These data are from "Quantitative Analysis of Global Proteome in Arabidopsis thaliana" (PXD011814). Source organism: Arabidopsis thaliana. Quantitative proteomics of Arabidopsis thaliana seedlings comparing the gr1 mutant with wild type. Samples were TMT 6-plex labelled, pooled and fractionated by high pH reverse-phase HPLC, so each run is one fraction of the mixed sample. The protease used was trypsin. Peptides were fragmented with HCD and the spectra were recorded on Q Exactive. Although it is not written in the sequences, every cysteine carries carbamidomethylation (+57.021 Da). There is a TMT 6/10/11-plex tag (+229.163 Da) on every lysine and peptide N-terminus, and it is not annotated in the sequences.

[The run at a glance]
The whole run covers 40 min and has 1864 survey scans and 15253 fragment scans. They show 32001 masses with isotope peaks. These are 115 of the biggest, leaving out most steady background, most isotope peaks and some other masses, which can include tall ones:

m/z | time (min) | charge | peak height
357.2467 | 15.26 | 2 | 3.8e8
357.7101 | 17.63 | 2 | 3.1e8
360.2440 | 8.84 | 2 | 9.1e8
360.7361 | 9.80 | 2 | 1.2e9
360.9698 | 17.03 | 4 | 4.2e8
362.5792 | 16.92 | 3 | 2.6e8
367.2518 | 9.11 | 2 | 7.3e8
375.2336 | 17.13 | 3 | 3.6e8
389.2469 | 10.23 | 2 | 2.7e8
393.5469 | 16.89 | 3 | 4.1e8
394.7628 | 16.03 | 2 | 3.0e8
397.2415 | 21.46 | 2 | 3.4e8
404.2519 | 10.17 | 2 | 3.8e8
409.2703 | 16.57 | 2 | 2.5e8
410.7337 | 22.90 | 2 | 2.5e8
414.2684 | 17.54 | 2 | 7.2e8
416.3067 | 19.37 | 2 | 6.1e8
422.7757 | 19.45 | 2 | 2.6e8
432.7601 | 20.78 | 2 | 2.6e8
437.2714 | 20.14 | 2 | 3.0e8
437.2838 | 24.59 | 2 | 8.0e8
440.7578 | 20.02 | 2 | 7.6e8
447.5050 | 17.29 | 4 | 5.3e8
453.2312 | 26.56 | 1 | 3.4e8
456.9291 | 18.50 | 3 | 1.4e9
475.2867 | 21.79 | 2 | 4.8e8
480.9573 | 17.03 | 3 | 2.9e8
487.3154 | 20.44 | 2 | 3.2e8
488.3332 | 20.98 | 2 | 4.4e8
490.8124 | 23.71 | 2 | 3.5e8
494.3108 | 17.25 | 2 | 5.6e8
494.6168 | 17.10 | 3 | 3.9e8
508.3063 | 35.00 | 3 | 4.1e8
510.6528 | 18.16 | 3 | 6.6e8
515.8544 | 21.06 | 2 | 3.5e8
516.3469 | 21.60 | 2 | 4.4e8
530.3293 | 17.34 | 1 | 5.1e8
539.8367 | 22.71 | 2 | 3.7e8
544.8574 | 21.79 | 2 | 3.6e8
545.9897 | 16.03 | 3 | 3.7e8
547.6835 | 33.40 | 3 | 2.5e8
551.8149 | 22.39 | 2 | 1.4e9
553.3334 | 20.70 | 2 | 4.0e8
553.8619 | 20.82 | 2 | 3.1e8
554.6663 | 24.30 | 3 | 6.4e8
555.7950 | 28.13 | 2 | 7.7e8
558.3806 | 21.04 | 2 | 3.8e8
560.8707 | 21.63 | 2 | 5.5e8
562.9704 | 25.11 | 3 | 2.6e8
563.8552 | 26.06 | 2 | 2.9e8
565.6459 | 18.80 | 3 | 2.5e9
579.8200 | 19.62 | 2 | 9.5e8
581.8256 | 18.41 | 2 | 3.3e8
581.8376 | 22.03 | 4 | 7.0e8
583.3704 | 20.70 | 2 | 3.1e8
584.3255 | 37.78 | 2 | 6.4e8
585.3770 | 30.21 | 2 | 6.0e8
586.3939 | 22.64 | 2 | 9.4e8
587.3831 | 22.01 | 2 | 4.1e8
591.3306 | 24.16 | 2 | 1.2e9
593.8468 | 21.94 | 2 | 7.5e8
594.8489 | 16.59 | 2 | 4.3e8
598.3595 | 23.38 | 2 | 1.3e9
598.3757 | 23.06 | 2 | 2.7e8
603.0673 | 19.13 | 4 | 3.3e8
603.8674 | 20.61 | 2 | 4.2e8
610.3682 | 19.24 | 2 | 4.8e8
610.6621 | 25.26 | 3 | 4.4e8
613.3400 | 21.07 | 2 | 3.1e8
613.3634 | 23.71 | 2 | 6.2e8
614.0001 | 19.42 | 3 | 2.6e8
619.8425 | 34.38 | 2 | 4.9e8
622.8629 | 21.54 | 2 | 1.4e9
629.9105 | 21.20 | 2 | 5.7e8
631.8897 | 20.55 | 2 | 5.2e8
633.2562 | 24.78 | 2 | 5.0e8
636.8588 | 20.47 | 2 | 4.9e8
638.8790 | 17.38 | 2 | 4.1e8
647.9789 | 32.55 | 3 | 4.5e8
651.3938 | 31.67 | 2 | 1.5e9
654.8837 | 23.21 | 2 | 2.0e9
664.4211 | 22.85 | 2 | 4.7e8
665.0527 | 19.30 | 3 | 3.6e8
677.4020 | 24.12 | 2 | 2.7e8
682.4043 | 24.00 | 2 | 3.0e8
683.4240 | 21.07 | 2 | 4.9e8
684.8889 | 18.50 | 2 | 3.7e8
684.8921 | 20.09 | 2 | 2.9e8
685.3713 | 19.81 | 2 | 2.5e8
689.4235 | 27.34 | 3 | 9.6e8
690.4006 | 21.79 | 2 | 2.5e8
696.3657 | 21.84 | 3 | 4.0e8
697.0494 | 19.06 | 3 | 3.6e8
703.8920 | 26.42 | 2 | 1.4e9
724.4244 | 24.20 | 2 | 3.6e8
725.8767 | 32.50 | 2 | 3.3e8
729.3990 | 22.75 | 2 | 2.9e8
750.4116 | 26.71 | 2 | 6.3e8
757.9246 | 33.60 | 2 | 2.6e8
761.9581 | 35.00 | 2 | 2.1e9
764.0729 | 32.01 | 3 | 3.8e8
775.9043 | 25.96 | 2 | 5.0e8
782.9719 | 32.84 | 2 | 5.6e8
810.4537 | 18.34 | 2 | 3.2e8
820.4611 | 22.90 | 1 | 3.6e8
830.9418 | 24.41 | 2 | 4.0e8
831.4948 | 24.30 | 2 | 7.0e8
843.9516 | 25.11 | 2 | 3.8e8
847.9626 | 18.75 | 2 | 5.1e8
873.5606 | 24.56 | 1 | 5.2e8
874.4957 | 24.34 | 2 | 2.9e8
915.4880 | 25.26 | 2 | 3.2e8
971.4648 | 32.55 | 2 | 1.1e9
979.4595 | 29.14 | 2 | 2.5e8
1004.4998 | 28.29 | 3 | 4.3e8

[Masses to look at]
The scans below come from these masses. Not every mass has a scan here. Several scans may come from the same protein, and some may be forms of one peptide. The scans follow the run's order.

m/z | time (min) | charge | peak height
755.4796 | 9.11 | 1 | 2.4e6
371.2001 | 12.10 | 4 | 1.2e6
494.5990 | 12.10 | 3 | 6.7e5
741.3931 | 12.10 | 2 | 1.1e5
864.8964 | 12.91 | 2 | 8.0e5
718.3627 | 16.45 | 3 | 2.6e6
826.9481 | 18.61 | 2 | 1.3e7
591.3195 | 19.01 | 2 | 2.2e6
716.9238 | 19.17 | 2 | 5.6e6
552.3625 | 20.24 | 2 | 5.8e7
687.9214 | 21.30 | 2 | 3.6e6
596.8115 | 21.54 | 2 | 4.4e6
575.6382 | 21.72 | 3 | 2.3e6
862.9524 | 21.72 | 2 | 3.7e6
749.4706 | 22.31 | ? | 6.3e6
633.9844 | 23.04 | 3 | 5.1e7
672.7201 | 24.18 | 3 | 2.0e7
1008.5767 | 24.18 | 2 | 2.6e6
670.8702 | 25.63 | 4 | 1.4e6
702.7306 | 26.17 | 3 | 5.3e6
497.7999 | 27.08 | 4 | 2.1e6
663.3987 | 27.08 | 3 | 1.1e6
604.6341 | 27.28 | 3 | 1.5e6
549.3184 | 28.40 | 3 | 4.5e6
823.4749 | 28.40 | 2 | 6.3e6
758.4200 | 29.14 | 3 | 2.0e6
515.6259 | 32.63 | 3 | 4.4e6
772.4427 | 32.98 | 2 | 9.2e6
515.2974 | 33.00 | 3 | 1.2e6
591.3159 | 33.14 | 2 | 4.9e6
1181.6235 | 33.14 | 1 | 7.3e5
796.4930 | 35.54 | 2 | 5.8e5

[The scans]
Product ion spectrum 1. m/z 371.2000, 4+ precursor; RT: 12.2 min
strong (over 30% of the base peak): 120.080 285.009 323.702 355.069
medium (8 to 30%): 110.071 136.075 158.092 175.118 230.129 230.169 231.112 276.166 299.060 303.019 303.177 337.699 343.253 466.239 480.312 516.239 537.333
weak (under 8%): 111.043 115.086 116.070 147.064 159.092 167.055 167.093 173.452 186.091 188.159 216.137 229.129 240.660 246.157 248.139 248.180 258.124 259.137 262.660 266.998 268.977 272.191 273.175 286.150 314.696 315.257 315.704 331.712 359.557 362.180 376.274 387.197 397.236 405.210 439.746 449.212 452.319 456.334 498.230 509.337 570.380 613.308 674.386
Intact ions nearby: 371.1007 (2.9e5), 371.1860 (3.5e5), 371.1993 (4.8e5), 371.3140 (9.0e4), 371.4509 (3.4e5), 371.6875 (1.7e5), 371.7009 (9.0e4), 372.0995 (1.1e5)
Proposed peptide: IHGHFGAQETR
ID confidence: 99%
What each peak is: [(175.118, "y1+"), (276.166, "y2+"), (405.210, "y3+"), (343.253, "b1+"), (480.312, "b2+"), (240.660, "b2++"), (537.333, "b3+"), (674.386, "b4+"), (337.699, "b4++"), (439.746, "b6++"), (158.092, "y1-NH3+"), (259.137, "y2-NH3+"), (387.197, "y3-H2O+"), (516.239, "y4-NH3+"), (315.257, "a1+"), (452.319, "a2+"), (509.337, "a3+"), (110.071, "immonium H"), (120.080, "immonium F"), (230.169, "whole tag")]

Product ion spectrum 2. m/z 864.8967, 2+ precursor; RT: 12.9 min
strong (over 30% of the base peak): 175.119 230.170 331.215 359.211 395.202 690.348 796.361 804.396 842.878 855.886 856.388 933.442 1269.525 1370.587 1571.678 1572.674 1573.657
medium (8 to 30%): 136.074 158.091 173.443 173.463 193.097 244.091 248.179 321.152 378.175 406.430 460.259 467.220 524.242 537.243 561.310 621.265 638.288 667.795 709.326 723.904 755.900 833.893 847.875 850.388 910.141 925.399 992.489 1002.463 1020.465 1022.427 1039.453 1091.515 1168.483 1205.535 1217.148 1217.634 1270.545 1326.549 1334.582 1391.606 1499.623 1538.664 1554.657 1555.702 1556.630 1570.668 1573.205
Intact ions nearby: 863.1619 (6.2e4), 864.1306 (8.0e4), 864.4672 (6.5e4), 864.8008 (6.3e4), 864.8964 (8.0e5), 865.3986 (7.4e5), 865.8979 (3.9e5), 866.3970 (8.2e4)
Proposed peptide: ETTENESANEGYR
ID confidence: 99%
What each peak is: [(175.119, "y1+"), (395.202, "y3+"), (524.242, "y4+"), (638.288, "y5+"), (709.326, "y6+"), (796.361, "y7+"), (925.399, "y8+"), (1039.453, "y9+"), (1168.483, "y10+"), (1269.525, "y11+"), (1370.587, "y12+"), (359.211, "b1+"), (460.259, "b2+"), (561.310, "b3+"), (690.348, "b4+"), (804.396, "b5+"), (933.442, "b6+"), (1020.465, "b7+"), (1091.515, "b8+"), (1205.535, "b9+"), (1334.582, "b10+"), (1391.606, "b11+"), (1554.657, "b12+"), (158.091, "y1-NH3+"), (321.152, "y2-NH3+"), (378.175, "y3-NH3+"), (621.265, "y5-NH3+"), (1022.427, "y9-NH3+"), (1002.463, "b7-H2O+"), (331.215, "a1+"), (855.886, "prec-H2O++"), (856.388, "prec-NH3++"), (244.091, "EN internal"), (136.074, "immonium Y"), (230.170, "whole tag")]

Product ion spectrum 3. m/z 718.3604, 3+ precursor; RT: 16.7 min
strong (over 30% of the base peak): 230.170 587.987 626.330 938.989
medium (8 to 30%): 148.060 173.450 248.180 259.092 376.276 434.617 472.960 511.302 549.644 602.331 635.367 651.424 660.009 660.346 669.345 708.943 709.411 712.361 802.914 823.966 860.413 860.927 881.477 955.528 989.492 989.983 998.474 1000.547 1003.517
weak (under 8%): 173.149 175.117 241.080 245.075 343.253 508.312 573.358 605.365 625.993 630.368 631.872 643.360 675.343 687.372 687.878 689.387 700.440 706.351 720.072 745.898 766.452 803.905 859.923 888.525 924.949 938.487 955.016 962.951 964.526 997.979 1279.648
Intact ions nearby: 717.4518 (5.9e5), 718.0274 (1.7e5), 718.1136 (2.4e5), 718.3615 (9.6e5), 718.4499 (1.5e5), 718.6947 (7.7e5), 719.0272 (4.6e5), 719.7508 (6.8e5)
Proposed peptide: LKKEDDDDDDEE
ID confidence: 99%
What each peak is: [(148.060, "y1+"), (343.253, "b1+"), (651.424, "b5++"), (708.943, "b6++"), (766.452, "b7++"), (823.966, "b8++"), (881.477, "b9++"), (938.989, "b10++"), (1003.517, "b11++"), (259.092, "y2-H2O+"), (712.361, "prec-H2O+++"), (230.170, "whole tag")]

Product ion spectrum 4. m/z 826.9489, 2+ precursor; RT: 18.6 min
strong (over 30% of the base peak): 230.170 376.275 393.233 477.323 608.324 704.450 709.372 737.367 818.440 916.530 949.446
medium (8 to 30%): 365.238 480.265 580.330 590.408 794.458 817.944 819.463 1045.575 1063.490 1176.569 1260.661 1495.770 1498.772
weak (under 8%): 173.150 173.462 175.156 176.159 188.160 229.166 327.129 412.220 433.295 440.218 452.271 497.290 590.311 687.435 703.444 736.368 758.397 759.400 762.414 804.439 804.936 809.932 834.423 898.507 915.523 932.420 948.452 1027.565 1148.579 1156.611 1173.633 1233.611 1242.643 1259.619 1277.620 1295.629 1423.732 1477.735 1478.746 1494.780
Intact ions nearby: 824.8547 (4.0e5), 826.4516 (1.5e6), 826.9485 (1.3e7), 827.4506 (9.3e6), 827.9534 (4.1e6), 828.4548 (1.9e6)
Proposed peptide: YSQEPDNITK
ID confidence: 99%
What each peak is: [(376.275, "y1+"), (477.323, "y2+"), (590.408, "y3+"), (704.450, "y4+"), (916.530, "y6+"), (1045.575, "y7+"), (1173.633, "y8+"), (1260.661, "y9+"), (393.233, "b1+"), (480.265, "b2+"), (608.324, "b3+"), (737.367, "b4+"), (834.423, "b5+"), (949.446, "b6+"), (1063.490, "b7+"), (1176.569, "b8+"), (1277.620, "b9+"), (1027.565, "y7-H2O+"), (1156.611, "y8-NH3+"), (1242.643, "y9-H2O+"), (590.311, "b3-H2O+"), (932.420, "b6-NH3+"), (1259.619, "b9-H2O+"), (365.238, "a1+"), (452.271, "a2+"), (580.330, "a3+"), (709.372, "a4+"), (1148.579, "a8+"), (817.944, "prec-H2O++"), (818.440, "prec-NH3++"), (327.129, "PDN internal"), (230.170, "whole tag")]

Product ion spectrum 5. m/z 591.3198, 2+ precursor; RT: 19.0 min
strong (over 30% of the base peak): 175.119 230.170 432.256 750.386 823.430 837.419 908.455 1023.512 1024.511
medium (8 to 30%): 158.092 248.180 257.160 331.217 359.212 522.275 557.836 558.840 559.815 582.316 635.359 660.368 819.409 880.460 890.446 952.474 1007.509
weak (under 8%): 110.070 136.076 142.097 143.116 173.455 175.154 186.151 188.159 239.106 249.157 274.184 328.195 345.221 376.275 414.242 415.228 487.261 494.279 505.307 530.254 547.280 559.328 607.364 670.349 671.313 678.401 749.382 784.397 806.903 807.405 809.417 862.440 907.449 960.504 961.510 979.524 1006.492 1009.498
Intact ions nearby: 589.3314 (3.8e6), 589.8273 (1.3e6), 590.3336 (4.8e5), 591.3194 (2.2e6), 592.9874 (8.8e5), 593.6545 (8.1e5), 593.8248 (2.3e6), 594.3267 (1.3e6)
Proposed peptide: EYIDSAVR
ID confidence: 99%
What each peak is: [(175.119, "y1+"), (274.184, "y2+"), (345.221, "y3+"), (432.256, "y4+"), (547.280, "y5+"), (660.368, "y6+"), (823.430, "y7+"), (359.212, "b1+"), (522.275, "b2+"), (635.359, "b3+"), (750.386, "b4+"), (837.419, "b5+"), (908.455, "b6+"), (158.092, "y1-NH3+"), (257.160, "y2-NH3+"), (328.195, "y3-NH3+"), (414.242, "y4-H2O+"), (415.228, "y4-NH3+"), (530.254, "y5-NH3+"), (819.409, "b5-H2O+"), (890.446, "b6-H2O+"), (331.217, "a1+"), (494.279, "a2+"), (607.364, "a3+"), (880.460, "a6+"), (582.316, "prec-H2O++"), (136.076, "immonium Y"), (230.170, "whole tag")]

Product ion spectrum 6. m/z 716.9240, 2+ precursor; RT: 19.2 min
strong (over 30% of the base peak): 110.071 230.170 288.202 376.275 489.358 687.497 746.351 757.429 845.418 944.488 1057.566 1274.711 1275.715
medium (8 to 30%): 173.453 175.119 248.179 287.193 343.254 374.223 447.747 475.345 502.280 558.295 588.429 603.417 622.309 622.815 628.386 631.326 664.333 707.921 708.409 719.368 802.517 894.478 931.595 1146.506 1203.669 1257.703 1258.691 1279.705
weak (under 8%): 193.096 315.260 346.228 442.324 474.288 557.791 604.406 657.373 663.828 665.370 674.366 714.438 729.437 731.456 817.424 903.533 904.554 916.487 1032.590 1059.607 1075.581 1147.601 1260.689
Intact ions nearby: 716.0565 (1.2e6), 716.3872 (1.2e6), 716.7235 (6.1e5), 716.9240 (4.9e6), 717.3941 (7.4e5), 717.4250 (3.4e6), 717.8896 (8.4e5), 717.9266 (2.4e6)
Proposed peptide: GSQEDVVIK
ID confidence: 99%
What each peak is: [(376.275, "y1+"), (489.358, "y2+"), (588.429, "y3+"), (687.497, "y4+"), (802.517, "y5+"), (1059.607, "y7+"), (287.193, "b1+"), (374.223, "b2+"), (502.280, "b3+"), (631.326, "b4+"), (746.351, "b5+"), (845.418, "b6+"), (944.488, "b7+"), (1057.566, "b8+"), (346.228, "a2+"), (474.288, "a3+"), (817.424, "a6+"), (916.487, "a7+"), (707.921, "prec-H2O++"), (708.409, "prec-NH3++"), (230.170, "whole tag")]

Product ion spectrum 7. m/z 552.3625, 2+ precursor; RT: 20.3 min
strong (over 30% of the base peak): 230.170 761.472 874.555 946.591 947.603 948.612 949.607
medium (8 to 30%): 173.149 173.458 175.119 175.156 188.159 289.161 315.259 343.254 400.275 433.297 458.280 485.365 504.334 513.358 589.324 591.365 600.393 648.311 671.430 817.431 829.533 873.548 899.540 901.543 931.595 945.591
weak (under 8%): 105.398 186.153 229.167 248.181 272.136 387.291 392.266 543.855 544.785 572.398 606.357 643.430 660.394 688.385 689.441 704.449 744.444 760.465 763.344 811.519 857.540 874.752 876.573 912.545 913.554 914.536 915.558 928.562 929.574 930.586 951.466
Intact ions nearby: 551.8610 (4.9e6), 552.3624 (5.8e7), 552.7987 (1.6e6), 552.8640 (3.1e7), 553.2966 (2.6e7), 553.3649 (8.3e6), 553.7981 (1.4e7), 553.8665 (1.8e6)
Proposed peptide: no confident match

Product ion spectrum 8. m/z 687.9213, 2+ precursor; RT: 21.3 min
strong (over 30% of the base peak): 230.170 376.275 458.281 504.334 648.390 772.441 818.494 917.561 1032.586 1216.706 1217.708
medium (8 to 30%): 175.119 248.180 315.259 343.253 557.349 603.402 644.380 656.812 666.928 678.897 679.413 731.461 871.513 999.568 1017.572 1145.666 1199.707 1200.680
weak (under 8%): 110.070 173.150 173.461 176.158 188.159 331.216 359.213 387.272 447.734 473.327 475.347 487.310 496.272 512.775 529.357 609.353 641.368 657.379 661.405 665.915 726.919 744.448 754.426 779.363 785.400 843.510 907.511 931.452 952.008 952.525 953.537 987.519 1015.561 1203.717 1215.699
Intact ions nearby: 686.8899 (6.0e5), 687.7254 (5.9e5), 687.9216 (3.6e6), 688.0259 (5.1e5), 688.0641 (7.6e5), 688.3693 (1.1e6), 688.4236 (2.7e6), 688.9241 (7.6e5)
Proposed peptide: IDVSQVQK
ID confidence: 99%
What each peak is: [(376.275, "y1+"), (504.334, "y2+"), (603.402, "y3+"), (731.461, "y4+"), (818.494, "y5+"), (917.561, "y6+"), (1032.586, "y7+"), (343.253, "b1+"), (458.281, "b2+"), (557.349, "b3+"), (644.380, "b4+"), (772.441, "b5+"), (871.513, "b6+"), (999.568, "b7+"), (487.310, "y2-NH3+"), (1015.561, "y7-NH3+"), (754.426, "b5-H2O+"), (315.259, "a1+"), (529.357, "a3+"), (744.448, "a5+"), (843.510, "a6+"), (679.413, "prec-NH3++"), (230.170, "whole tag")]

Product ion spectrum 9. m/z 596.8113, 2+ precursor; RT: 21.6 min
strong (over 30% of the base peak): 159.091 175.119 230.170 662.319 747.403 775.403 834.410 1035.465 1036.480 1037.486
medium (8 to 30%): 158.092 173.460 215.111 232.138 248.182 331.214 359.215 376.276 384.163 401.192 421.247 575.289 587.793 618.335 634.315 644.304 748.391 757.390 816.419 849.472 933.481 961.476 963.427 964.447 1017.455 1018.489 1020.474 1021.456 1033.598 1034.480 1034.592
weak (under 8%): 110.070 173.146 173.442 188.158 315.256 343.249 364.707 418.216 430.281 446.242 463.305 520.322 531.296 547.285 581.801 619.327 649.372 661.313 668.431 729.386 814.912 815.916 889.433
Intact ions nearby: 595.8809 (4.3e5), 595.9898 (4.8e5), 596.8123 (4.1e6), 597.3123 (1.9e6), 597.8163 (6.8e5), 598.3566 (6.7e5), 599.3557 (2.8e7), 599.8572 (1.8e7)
Proposed peptide: ESESLWGR
ID confidence: 99%
What each peak is: [(175.119, "y1+"), (232.138, "y2+"), (418.216, "y3+"), (531.296, "y4+"), (618.335, "y5+"), (834.410, "y7+"), (359.215, "b1+"), (446.242, "b2+"), (575.289, "b3+"), (662.319, "b4+"), (775.403, "b5+"), (961.476, "b6+"), (1018.489, "b7+"), (158.092, "y1-NH3+"), (215.111, "y2-NH3+"), (401.192, "y3-NH3+"), (644.304, "b4-H2O+"), (757.390, "b5-H2O+"), (331.214, "a1+"), (547.285, "a3+"), (747.403, "a5+"), (933.481, "a6+"), (159.091, "immonium W"), (230.170, "whole tag")]

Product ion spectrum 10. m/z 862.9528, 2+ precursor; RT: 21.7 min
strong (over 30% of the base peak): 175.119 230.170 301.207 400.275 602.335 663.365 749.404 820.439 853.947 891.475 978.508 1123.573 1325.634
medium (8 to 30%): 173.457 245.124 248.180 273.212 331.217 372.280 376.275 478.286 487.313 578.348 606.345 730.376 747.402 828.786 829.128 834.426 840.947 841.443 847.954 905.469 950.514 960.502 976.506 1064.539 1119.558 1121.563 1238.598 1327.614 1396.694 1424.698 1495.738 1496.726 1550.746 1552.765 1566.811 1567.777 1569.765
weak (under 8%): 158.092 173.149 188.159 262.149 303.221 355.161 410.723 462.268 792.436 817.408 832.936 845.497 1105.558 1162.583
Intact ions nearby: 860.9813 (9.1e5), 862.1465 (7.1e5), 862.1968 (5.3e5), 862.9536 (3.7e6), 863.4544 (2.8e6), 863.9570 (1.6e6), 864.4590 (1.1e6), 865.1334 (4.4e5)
Proposed peptide: AVSDFAASPSTSISR
ID confidence: 99%
What each peak is: [(175.119, "y1+"), (262.149, "y2+"), (462.268, "y4+"), (747.402, "y7+"), (834.426, "y8+"), (905.469, "y9+"), (976.506, "y10+"), (1123.573, "y11+"), (1238.598, "y12+"), (1325.634, "y13+"), (1424.698, "y14+"), (301.207, "b1+"), (400.275, "b2+"), (602.335, "b4+"), (749.404, "b5+"), (820.439, "b6+"), (891.475, "b7+"), (978.508, "b8+"), (1162.583, "b10+"), (158.092, "y1-NH3+"), (245.124, "y2-NH3+"), (730.376, "y7-NH3+"), (817.408, "y8-NH3+"), (1105.558, "y11-H2O+"), (960.502, "b8-H2O+"), (273.212, "a1+"), (372.280, "a2+"), (950.514, "a8+"), (853.947, "prec-H2O++"), (230.170, "whole tag")]

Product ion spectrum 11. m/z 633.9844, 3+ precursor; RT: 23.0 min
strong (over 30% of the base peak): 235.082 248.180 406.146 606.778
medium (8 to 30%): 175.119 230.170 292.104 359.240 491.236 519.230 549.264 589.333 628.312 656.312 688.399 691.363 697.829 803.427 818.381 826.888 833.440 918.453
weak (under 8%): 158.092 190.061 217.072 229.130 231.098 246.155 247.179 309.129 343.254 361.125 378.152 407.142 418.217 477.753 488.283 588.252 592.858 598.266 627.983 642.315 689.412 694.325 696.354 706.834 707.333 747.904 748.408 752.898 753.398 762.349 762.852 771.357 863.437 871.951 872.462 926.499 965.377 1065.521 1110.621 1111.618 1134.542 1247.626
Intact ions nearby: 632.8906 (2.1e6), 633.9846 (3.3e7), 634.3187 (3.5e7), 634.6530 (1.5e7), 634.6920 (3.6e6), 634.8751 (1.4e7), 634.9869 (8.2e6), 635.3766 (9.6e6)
Proposed peptide: unidentified

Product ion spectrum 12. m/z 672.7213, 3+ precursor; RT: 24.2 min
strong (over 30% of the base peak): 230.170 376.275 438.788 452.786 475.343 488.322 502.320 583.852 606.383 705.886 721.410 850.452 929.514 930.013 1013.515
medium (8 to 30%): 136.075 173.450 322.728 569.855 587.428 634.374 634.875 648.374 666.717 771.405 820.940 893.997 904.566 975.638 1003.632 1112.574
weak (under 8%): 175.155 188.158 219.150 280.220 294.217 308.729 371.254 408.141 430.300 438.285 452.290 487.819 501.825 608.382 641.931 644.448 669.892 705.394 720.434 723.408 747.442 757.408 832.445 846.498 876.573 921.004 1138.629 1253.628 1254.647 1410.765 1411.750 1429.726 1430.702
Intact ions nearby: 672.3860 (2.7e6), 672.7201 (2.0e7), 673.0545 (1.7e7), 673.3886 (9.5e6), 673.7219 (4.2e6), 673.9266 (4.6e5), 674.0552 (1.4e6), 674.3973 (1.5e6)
Proposed peptide: KGPYVYEDMVK
ID confidence: 99%
What each peak is: [(376.275, "y1+"), (475.343, "y2+"), (606.383, "y3+"), (721.410, "y4+"), (850.452, "y5+"), (1013.515, "y6+"), (1112.574, "y7+"), (1429.726, "y10+"), (587.428, "b1+"), (294.217, "b1++"), (644.448, "b2+"), (322.728, "b2++"), (371.254, "b3++"), (904.566, "b4+"), (452.786, "b4++"), (1003.632, "b5+"), (502.320, "b5++"), (583.852, "b6++"), (648.374, "b7++"), (1410.765, "b8+"), (705.886, "b8++"), (771.405, "b9++"), (820.940, "b10++"), (832.445, "y5-H2O+"), (876.573, "a4+"), (975.638, "a5+"), (666.717, "prec-H2O+++"), (408.141, "YED internal"), (136.075, "immonium Y"), (230.170, "whole tag")]

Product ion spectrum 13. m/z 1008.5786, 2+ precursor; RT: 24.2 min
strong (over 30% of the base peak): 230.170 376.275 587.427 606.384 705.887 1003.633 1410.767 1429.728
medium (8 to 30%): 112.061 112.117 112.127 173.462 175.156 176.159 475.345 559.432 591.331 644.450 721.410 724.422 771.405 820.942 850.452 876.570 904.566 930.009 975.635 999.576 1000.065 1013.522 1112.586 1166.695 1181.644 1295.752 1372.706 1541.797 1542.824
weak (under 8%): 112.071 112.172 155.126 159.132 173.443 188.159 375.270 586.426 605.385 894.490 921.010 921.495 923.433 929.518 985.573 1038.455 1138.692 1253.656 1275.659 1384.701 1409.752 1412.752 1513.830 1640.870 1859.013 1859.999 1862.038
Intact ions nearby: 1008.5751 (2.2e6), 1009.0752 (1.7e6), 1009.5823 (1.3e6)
The same neutral mass as scan 12, in a different charge state and at about the same time. The peaks in common include that scan's y1+, y2+, y3+, y4+, y5+, y6+, y7+ and y10+.
Proposed peptide: KGPYVYEDMVK
ID confidence: 99%
What each peak is: [(376.275, "y1+"), (475.345, "y2+"), (606.384, "y3+"), (721.410, "y4+"), (850.452, "y5+"), (1013.522, "y6+"), (1112.586, "y7+"), (1275.659, "y8+"), (1372.706, "y9+"), (1429.728, "y10+"), (587.427, "b1+"), (644.450, "b2+"), (904.566, "b4+"), (1003.633, "b5+"), (1166.695, "b6+"), (1410.767, "b8+"), (705.887, "b8++"), (1541.797, "b9+"), (771.405, "b9++"), (1640.870, "b10+"), (820.942, "b10++"), (559.432, "a1+"), (876.570, "a4+"), (975.635, "a5+"), (999.576, "prec-H2O++"), (1000.065, "prec-NH3++"), (230.170, "whole tag")]

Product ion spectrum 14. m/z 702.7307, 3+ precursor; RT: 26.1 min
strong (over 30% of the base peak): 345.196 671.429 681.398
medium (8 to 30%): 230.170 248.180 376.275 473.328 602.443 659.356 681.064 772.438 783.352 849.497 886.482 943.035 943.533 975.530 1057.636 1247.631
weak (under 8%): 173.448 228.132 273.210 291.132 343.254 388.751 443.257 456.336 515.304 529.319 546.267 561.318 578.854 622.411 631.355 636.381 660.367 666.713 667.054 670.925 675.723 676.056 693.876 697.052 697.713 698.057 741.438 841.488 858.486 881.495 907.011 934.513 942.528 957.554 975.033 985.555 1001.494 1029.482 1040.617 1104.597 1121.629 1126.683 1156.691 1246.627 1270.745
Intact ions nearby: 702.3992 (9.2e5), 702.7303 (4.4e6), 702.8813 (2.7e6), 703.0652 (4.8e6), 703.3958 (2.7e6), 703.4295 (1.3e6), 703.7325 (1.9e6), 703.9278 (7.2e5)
Proposed peptide: N[Deamidated]GSGLINVPM[Oxidation]TFRPK
ID confidence: 98%
What each peak is: [(376.275, "y1+"), (473.328, "y2+"), (388.751, "y4++"), (1121.629, "y7+"), (561.318, "y7++"), (881.495, "y14++"), (345.196, "b1+"), (546.267, "b4+"), (659.356, "b5+"), (772.438, "b6+"), (886.482, "b7+"), (985.555, "b8+"), (1057.636, "y7-CH4SO+"), (1104.597, "y7-NH3+"), (529.319, "y7-CH4SO++"), (1270.745, "y9-CH4SO+"), (849.497, "y14-CH4SO++"), (631.355, "a5+"), (858.486, "a7+"), (957.554, "a8+"), (681.398, "prec-CH4SO+++"), (697.052, "prec-NH3+++"), (230.170, "whole tag")]

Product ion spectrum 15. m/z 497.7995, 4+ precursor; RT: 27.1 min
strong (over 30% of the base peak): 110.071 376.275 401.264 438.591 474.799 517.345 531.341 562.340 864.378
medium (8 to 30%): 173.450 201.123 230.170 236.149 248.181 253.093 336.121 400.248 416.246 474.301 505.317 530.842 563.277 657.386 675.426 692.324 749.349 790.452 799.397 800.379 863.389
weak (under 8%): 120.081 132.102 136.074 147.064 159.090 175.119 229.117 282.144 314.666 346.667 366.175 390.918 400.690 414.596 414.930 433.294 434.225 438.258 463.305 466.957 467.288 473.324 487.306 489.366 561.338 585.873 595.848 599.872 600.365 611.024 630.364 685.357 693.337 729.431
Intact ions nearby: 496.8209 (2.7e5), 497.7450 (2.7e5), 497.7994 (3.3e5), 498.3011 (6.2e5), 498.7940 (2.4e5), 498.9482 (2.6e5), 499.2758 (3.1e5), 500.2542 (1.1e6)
Proposed peptide: VKDFIHDIGEK
ID confidence: 99%
What each peak is: [(376.275, "y1+"), (505.317, "y2+"), (562.340, "y3+"), (675.426, "y4+"), (790.452, "y5+"), (401.264, "b3++"), (474.799, "b4++"), (531.341, "b5++"), (599.872, "b6++"), (400.248, "b6+++"), (657.386, "b7++"), (438.591, "b7+++"), (487.306, "y2-H2O+"), (201.123, "DI-CO internal"), (229.117, "DI internal"), (253.093, "HD internal"), (366.175, "IHD internal"), (110.071, "immonium H"), (120.081, "immonium F"), (230.170, "whole tag")]

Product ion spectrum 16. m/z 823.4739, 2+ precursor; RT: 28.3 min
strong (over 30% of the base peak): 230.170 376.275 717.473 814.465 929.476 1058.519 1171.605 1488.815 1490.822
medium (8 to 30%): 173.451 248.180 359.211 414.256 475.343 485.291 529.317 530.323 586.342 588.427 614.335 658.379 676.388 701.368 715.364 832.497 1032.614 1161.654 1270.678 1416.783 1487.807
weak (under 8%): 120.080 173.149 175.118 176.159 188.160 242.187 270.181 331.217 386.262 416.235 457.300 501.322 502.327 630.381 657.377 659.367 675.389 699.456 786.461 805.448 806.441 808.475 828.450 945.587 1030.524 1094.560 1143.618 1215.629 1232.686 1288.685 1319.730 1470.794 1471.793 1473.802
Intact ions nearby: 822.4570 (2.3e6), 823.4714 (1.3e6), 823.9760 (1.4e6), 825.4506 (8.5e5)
Proposed peptide: PSAESLDELVK
ID confidence: 99%
What each peak is: [(376.275, "y1+"), (475.343, "y2+"), (588.427, "y3+"), (717.473, "y4+"), (832.497, "y5+"), (945.587, "y6+"), (1032.614, "y7+"), (1161.654, "y8+"), (1232.686, "y9+"), (1319.730, "y10+"), (414.256, "b2+"), (485.291, "b3+"), (614.335, "b4+"), (701.368, "b5+"), (814.465, "b6+"), (929.476, "b7+"), (1058.519, "b8+"), (1171.605, "b9+"), (1270.678, "b10+"), (699.456, "y4-H2O+"), (386.262, "a2+"), (457.300, "a3+"), (586.342, "a4+"), (786.461, "a6+"), (1030.524, "a8+"), (230.170, "whole tag")]

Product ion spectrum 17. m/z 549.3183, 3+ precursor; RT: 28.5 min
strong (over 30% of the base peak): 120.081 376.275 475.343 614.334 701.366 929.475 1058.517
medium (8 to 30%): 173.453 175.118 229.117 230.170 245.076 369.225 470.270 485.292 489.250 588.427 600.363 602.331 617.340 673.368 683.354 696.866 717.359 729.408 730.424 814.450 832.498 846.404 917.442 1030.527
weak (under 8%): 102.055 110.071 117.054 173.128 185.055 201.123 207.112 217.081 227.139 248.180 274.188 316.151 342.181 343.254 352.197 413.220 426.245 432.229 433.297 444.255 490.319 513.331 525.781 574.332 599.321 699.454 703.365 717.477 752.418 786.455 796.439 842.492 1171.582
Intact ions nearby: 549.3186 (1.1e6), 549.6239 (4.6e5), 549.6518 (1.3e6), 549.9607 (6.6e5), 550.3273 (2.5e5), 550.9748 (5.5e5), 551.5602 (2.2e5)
The same neutral mass as scan 16, at another charge and at about the same time. The peaks in common include that scan's b5+, b6+, b7+, b8+, y1+, y2+, y3+ and y5+.
Proposed peptide: PSAESLDELVK
ID confidence: 99%
What each peak is: [(376.275, "y1+"), (475.343, "y2+"), (588.427, "y3+"), (832.498, "y5+"), (485.292, "b3+"), (614.334, "b4+"), (701.366, "b5+"), (814.450, "b6+"), (929.475, "b7+"), (1058.517, "b8+"), (699.454, "y4-H2O+"), (683.354, "b5-H2O+"), (796.439, "b6-H2O+"), (673.368, "a5+"), (786.455, "a6+"), (1030.527, "a8+"), (173.128, "SL-CO internal"), (201.123, "SL internal"), (217.081, "ES internal"), (229.117, "LD internal"), (245.076, "DE internal"), (316.151, "SLD internal"), (102.055, "immonium E"), (230.170, "whole tag")]

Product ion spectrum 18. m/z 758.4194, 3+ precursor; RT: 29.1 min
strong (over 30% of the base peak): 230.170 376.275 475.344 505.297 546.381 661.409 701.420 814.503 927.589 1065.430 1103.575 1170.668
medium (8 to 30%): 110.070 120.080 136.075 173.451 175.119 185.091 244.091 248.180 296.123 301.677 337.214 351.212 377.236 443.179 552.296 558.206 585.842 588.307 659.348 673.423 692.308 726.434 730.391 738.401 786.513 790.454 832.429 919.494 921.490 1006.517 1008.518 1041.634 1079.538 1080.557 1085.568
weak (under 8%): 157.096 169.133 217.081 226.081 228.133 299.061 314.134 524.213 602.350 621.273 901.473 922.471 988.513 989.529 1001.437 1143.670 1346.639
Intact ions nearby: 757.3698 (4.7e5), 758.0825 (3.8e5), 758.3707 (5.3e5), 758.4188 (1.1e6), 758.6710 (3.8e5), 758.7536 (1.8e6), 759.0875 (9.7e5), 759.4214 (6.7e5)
Proposed peptide: FQPVLINEPSEEDAVK
ID confidence: 99%
What each peak is: [(376.275, "y1+"), (475.344, "y2+"), (546.381, "y3+"), (661.409, "y4+"), (790.454, "y5+"), (919.494, "y6+"), (1006.517, "y7+"), (1103.575, "y8+"), (552.296, "y8++"), (377.236, "b1+"), (505.297, "b2+"), (602.350, "b3+"), (701.420, "b4+"), (814.503, "b5+"), (927.589, "b6+"), (1041.634, "b7+"), (1170.668, "b8+"), (901.473, "y6-H2O+"), (988.513, "y7-H2O+"), (1085.568, "y8-H2O+"), (673.423, "a4+"), (157.096, "PS-CO internal"), (185.091, "PS internal"), (217.081, "SE internal"), (226.081, "NE-H2O internal"), (228.133, "IN internal"), (244.091, "NE internal"), (296.123, "EPS-H2O internal"), (314.134, "EPS internal"), (443.179, "EPSE internal"), (558.206, "PSEED internal"), (120.080, "immonium F"), (230.170, "whole tag")]

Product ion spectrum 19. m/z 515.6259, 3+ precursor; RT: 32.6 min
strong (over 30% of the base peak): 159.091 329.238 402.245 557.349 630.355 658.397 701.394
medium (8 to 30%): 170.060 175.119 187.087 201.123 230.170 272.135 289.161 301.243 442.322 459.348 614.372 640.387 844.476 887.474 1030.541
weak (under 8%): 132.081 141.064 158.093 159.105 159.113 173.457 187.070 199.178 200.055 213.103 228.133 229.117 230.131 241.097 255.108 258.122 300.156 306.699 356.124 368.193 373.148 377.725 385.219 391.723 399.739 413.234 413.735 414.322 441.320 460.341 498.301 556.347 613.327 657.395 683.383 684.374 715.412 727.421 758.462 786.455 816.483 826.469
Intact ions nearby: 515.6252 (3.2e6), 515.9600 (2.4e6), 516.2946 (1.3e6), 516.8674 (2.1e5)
Proposed peptide: VIN[Deamidated]TWADIINR
ID confidence: 99%
What each peak is: [(175.119, "y1+"), (289.161, "y2+"), (402.245, "y3+"), (630.355, "y5+"), (701.394, "y6+"), (887.474, "y7+"), (329.238, "b1+"), (442.322, "b2+"), (557.349, "b3+"), (658.397, "b4+"), (844.476, "b5+"), (1030.541, "b7+"), (158.093, "y1-NH3+"), (272.135, "y2-NH3+"), (385.219, "y3-NH3+"), (498.301, "y4-NH3+"), (613.327, "y5-NH3+"), (683.383, "y6-H2O+"), (640.387, "b4-H2O+"), (826.469, "b5-H2O+"), (301.243, "a1+"), (816.483, "a5+"), (187.070, "AD internal"), (201.123, "IN[Deamidated]-CO internal"), (228.133, "IN internal"), (229.117, "IN[Deamidated] internal"), (230.131, "WA-CO internal"), (258.122, "WA internal"), (300.156, "ADI internal"), (373.148, "WAD internal"), (159.091, "immonium W"), (230.170, "whole tag")]

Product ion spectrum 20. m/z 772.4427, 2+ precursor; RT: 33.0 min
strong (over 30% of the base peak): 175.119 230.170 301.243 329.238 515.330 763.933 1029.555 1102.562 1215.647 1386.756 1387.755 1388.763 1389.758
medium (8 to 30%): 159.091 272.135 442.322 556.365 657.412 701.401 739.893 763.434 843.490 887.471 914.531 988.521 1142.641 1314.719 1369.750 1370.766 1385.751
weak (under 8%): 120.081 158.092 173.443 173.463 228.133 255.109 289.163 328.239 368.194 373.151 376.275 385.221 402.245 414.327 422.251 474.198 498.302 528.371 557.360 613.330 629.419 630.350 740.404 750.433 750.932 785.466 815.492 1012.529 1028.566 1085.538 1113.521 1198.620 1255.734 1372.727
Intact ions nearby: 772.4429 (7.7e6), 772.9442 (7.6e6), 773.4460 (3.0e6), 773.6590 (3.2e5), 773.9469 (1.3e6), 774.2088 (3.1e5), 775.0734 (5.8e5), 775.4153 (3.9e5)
Relative to scan 19, this peptide measures about 0.99 Da lighter. The peaks in common include that scan's b1+, b2+, y1+, y2+, y3+, y5+ and y7+. Moved by the same mass: that scan's b3+ to 556.365, b4+ to 657.412, b5+ to 843.490, b7+ to 1029.555.
Proposed peptide: VINTWADIINR
ID confidence: 99%
What each peak is: [(175.119, "y1+"), (289.163, "y2+"), (402.245, "y3+"), (515.330, "y4+"), (630.350, "y5+"), (887.471, "y7+"), (988.521, "y8+"), (1102.562, "y9+"), (1215.647, "y10+"), (329.238, "b1+"), (442.322, "b2+"), (556.365, "b3+"), (657.412, "b4+"), (843.490, "b5+"), (914.531, "b6+"), (1029.555, "b7+"), (1142.641, "b8+"), (1255.734, "b9+"), (158.092, "y1-NH3+"), (272.135, "y2-NH3+"), (385.221, "y3-NH3+"), (498.302, "y4-NH3+"), (613.330, "y5-NH3+"), (1085.538, "y9-NH3+"), (1198.620, "y10-NH3+"), (1012.529, "b7-NH3+"), (301.243, "a1+"), (414.327, "a2+"), (528.371, "a3+"), (629.419, "a4+"), (815.492, "a5+"), (763.434, "prec-H2O++"), (763.933, "prec-NH3++"), (228.133, "IN internal"), (373.151, "WAD internal"), (474.198, "TWAD internal"), (159.091, "immonium W"), (230.170, "whole tag")]

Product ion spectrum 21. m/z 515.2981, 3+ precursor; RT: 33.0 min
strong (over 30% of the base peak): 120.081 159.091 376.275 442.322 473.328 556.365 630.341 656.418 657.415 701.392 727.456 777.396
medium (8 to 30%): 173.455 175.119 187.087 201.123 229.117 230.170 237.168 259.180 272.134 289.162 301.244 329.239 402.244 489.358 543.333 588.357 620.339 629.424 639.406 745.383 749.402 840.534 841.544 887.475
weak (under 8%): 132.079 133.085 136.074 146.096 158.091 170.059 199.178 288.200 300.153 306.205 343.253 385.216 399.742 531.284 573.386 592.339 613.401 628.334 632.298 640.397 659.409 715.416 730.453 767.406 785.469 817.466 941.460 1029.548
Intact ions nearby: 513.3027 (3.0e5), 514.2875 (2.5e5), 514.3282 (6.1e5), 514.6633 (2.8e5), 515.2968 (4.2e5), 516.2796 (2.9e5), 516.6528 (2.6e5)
Same neutral mass as scan 20, in a different charge state and at about the same time. Recurring here: that scan's b2+, b3+, b4+, b7+, y1+, y2+, y3+ and y7+.
Proposed peptide: VINTWADIINR
ID confidence: 99%
What each peak is: [(175.119, "y1+"), (289.162, "y2+"), (402.244, "y3+"), (701.392, "y6+"), (887.475, "y7+"), (329.239, "b1+"), (442.322, "b2+"), (556.365, "b3+"), (657.415, "b4+"), (1029.548, "b7+"), (158.091, "y1-NH3+"), (272.134, "y2-NH3+"), (385.216, "y3-NH3+"), (639.406, "b4-H2O+"), (301.244, "a1+"), (300.153, "ADI internal"), (159.091, "immonium W"), (230.170, "whole tag")]

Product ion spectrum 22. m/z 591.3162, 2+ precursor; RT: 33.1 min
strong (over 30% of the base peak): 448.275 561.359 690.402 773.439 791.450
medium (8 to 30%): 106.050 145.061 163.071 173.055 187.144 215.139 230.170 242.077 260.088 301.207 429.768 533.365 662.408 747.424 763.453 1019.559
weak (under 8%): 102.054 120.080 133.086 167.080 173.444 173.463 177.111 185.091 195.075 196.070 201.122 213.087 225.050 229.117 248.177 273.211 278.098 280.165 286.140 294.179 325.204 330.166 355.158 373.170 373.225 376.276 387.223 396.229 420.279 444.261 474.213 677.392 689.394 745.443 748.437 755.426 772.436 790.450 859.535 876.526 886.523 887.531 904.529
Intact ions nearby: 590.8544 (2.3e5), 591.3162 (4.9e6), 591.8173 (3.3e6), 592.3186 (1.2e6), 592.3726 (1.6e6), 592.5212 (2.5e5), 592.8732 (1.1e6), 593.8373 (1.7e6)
Proposed peptide: AFLETLDGS
ID confidence: 99%
What each peak is: [(106.050, "y1+"), (163.071, "y2+"), (278.098, "y3+"), (301.207, "b1+"), (448.275, "b2+"), (561.359, "b3+"), (690.402, "b4+"), (791.450, "b5+"), (904.529, "b6+"), (1019.559, "b7+"), (145.061, "y2-H2O+"), (260.088, "y3-H2O+"), (373.170, "y4-H2O+"), (773.439, "b5-H2O+"), (886.523, "b6-H2O+"), (273.211, "a1+"), (420.279, "a2+"), (533.365, "a3+"), (662.408, "a4+"), (763.453, "a5+"), (173.055, "DG internal"), (187.144, "TL-CO internal"), (201.122, "LD-CO internal"), (215.139, "TL internal"), (229.117, "LD internal"), (286.140, "LDG internal"), (330.166, "TLD internal"), (102.054, "immonium E"), (120.080, "immonium F"), (230.170, "whole tag")]

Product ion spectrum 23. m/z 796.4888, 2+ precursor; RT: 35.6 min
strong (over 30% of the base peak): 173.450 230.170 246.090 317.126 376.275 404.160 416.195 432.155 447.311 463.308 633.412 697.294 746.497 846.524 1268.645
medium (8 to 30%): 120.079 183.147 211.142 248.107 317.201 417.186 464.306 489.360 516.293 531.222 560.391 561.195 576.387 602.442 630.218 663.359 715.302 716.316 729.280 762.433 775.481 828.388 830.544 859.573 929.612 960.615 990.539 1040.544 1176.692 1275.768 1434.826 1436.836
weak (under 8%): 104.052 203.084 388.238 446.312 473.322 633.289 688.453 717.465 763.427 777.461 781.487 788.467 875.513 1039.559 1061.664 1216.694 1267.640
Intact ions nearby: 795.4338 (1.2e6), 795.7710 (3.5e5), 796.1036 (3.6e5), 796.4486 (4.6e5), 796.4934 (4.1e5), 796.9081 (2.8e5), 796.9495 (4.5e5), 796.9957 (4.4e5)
Proposed peptide: SAQFVLDLLK
ID confidence: 90%
What each peak is: [(376.275, "y1+"), (489.360, "y2+"), (602.442, "y3+"), (717.465, "y4+"), (830.544, "y5+"), (929.612, "y6+"), (1275.768, "y9+"), (317.201, "b1+"), (388.238, "b2+"), (516.293, "b3+"), (663.359, "b4+"), (762.433, "b5+"), (875.513, "b6+"), (990.539, "b7+"), (1216.694, "b9+"), (120.079, "immonium F"), (230.170, "whole tag")]

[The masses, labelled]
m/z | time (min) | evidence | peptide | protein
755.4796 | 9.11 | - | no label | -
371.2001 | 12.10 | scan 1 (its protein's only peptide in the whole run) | IHGHFGAQETR | UGT86A2 (rests on one peptide)
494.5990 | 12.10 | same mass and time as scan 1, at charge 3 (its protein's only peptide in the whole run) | IHGHFGAQETR | UGT86A2 (rests on one peptide)
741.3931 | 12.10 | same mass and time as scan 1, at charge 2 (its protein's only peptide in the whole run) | IHGHFGAQETR | UGT86A2 (rests on one peptide)
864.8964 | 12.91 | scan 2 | ETTENESANEGYR | psbA
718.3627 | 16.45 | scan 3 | LKKEDDDDDDEE | Water stress and hypersensitive response domain-containing protein (A0A178VUS5)
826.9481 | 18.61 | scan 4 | YSQEPDNITK | RPL17A
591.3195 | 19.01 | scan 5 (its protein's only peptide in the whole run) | EYIDSAVR | RPS3B (rests on one peptide)
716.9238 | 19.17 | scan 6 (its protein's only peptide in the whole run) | GSQEDVVIK | At5g05200 (rests on one peptide)
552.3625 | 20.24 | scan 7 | no label | -
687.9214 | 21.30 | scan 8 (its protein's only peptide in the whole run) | IDVSQVQK | Dynein beta chain, ciliary protein (Q9LIF6) (rests on one peptide)
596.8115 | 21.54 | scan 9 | ESESLWGR | psbA
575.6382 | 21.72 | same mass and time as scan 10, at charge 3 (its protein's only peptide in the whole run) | AVSDFAASPSTSISR | At3g52155 (rests on one peptide)
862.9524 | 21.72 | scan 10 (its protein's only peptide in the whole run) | AVSDFAASPSTSISR | At3g52155 (rests on one peptide)
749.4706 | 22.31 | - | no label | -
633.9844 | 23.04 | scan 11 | no label | -
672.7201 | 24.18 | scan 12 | KGPYVYEDMVK | HEMC
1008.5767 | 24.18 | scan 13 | KGPYVYEDMVK | HEMC
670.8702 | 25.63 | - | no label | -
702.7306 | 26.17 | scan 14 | N[Deamidated]GSGLINVPM[Oxidation]TFRPK | Water stress and hypersensitive response domain-containing protein (A0A178VUS5)
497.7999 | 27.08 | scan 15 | VKDFIHDIGEK | Water stress and hypersensitive response domain-containing protein (A0A178VUS5)
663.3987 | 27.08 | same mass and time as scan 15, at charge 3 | VKDFIHDIGEK | Water stress and hypersensitive response domain-containing protein (A0A178VUS5)
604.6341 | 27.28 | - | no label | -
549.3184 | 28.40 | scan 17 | PSAESLDELVK | MDAR1
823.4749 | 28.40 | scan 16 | PSAESLDELVK | MDAR1
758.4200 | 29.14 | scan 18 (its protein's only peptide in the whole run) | FQPVLINEPSEEDAVK | CLPD (rests on one peptide)
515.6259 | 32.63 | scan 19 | VIN[Deamidated]TWADIINR | psbA
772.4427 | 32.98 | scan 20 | VINTWADIINR | psbA
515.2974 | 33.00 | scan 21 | VINTWADIINR | psbA
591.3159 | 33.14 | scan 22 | AFLETLDGS | HEMC
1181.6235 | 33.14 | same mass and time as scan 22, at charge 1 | AFLETLDGS | HEMC
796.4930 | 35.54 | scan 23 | SAQFVLDLLK | RPL17A (or a close relative)

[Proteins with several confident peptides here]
- Scans 2, 9, 19, 20 and 21: 3 peptides of Photosystem II protein D1 (psbA, P83755). These scans cover residues 9-16, 226-238 and 313-323 of its 353 residues.
- Scans 3, 14 and 15: 3 peptides of Water stress and hypersensitive response domain-containing protein (AXX17_At2g41600, A0A178VUS5). These scans cover residues 46-56, 255-269 and 314-325 of its 325 residues.
- Scans 4 and 23: 2 peptides of Large ribosomal subunit protein uL22z (RPL17A, Q93VI3). These scans cover residues 4-13 and 88-97 of its 176 residues. 1 of the peptides could also come from a close relative.
- Scans 12, 13 and 22: 2 peptides of Porphobilinogen deaminase, chloroplastic (HEMC, Q43316). These scans cover residues 307-315 and 352-362 of its 382 residues.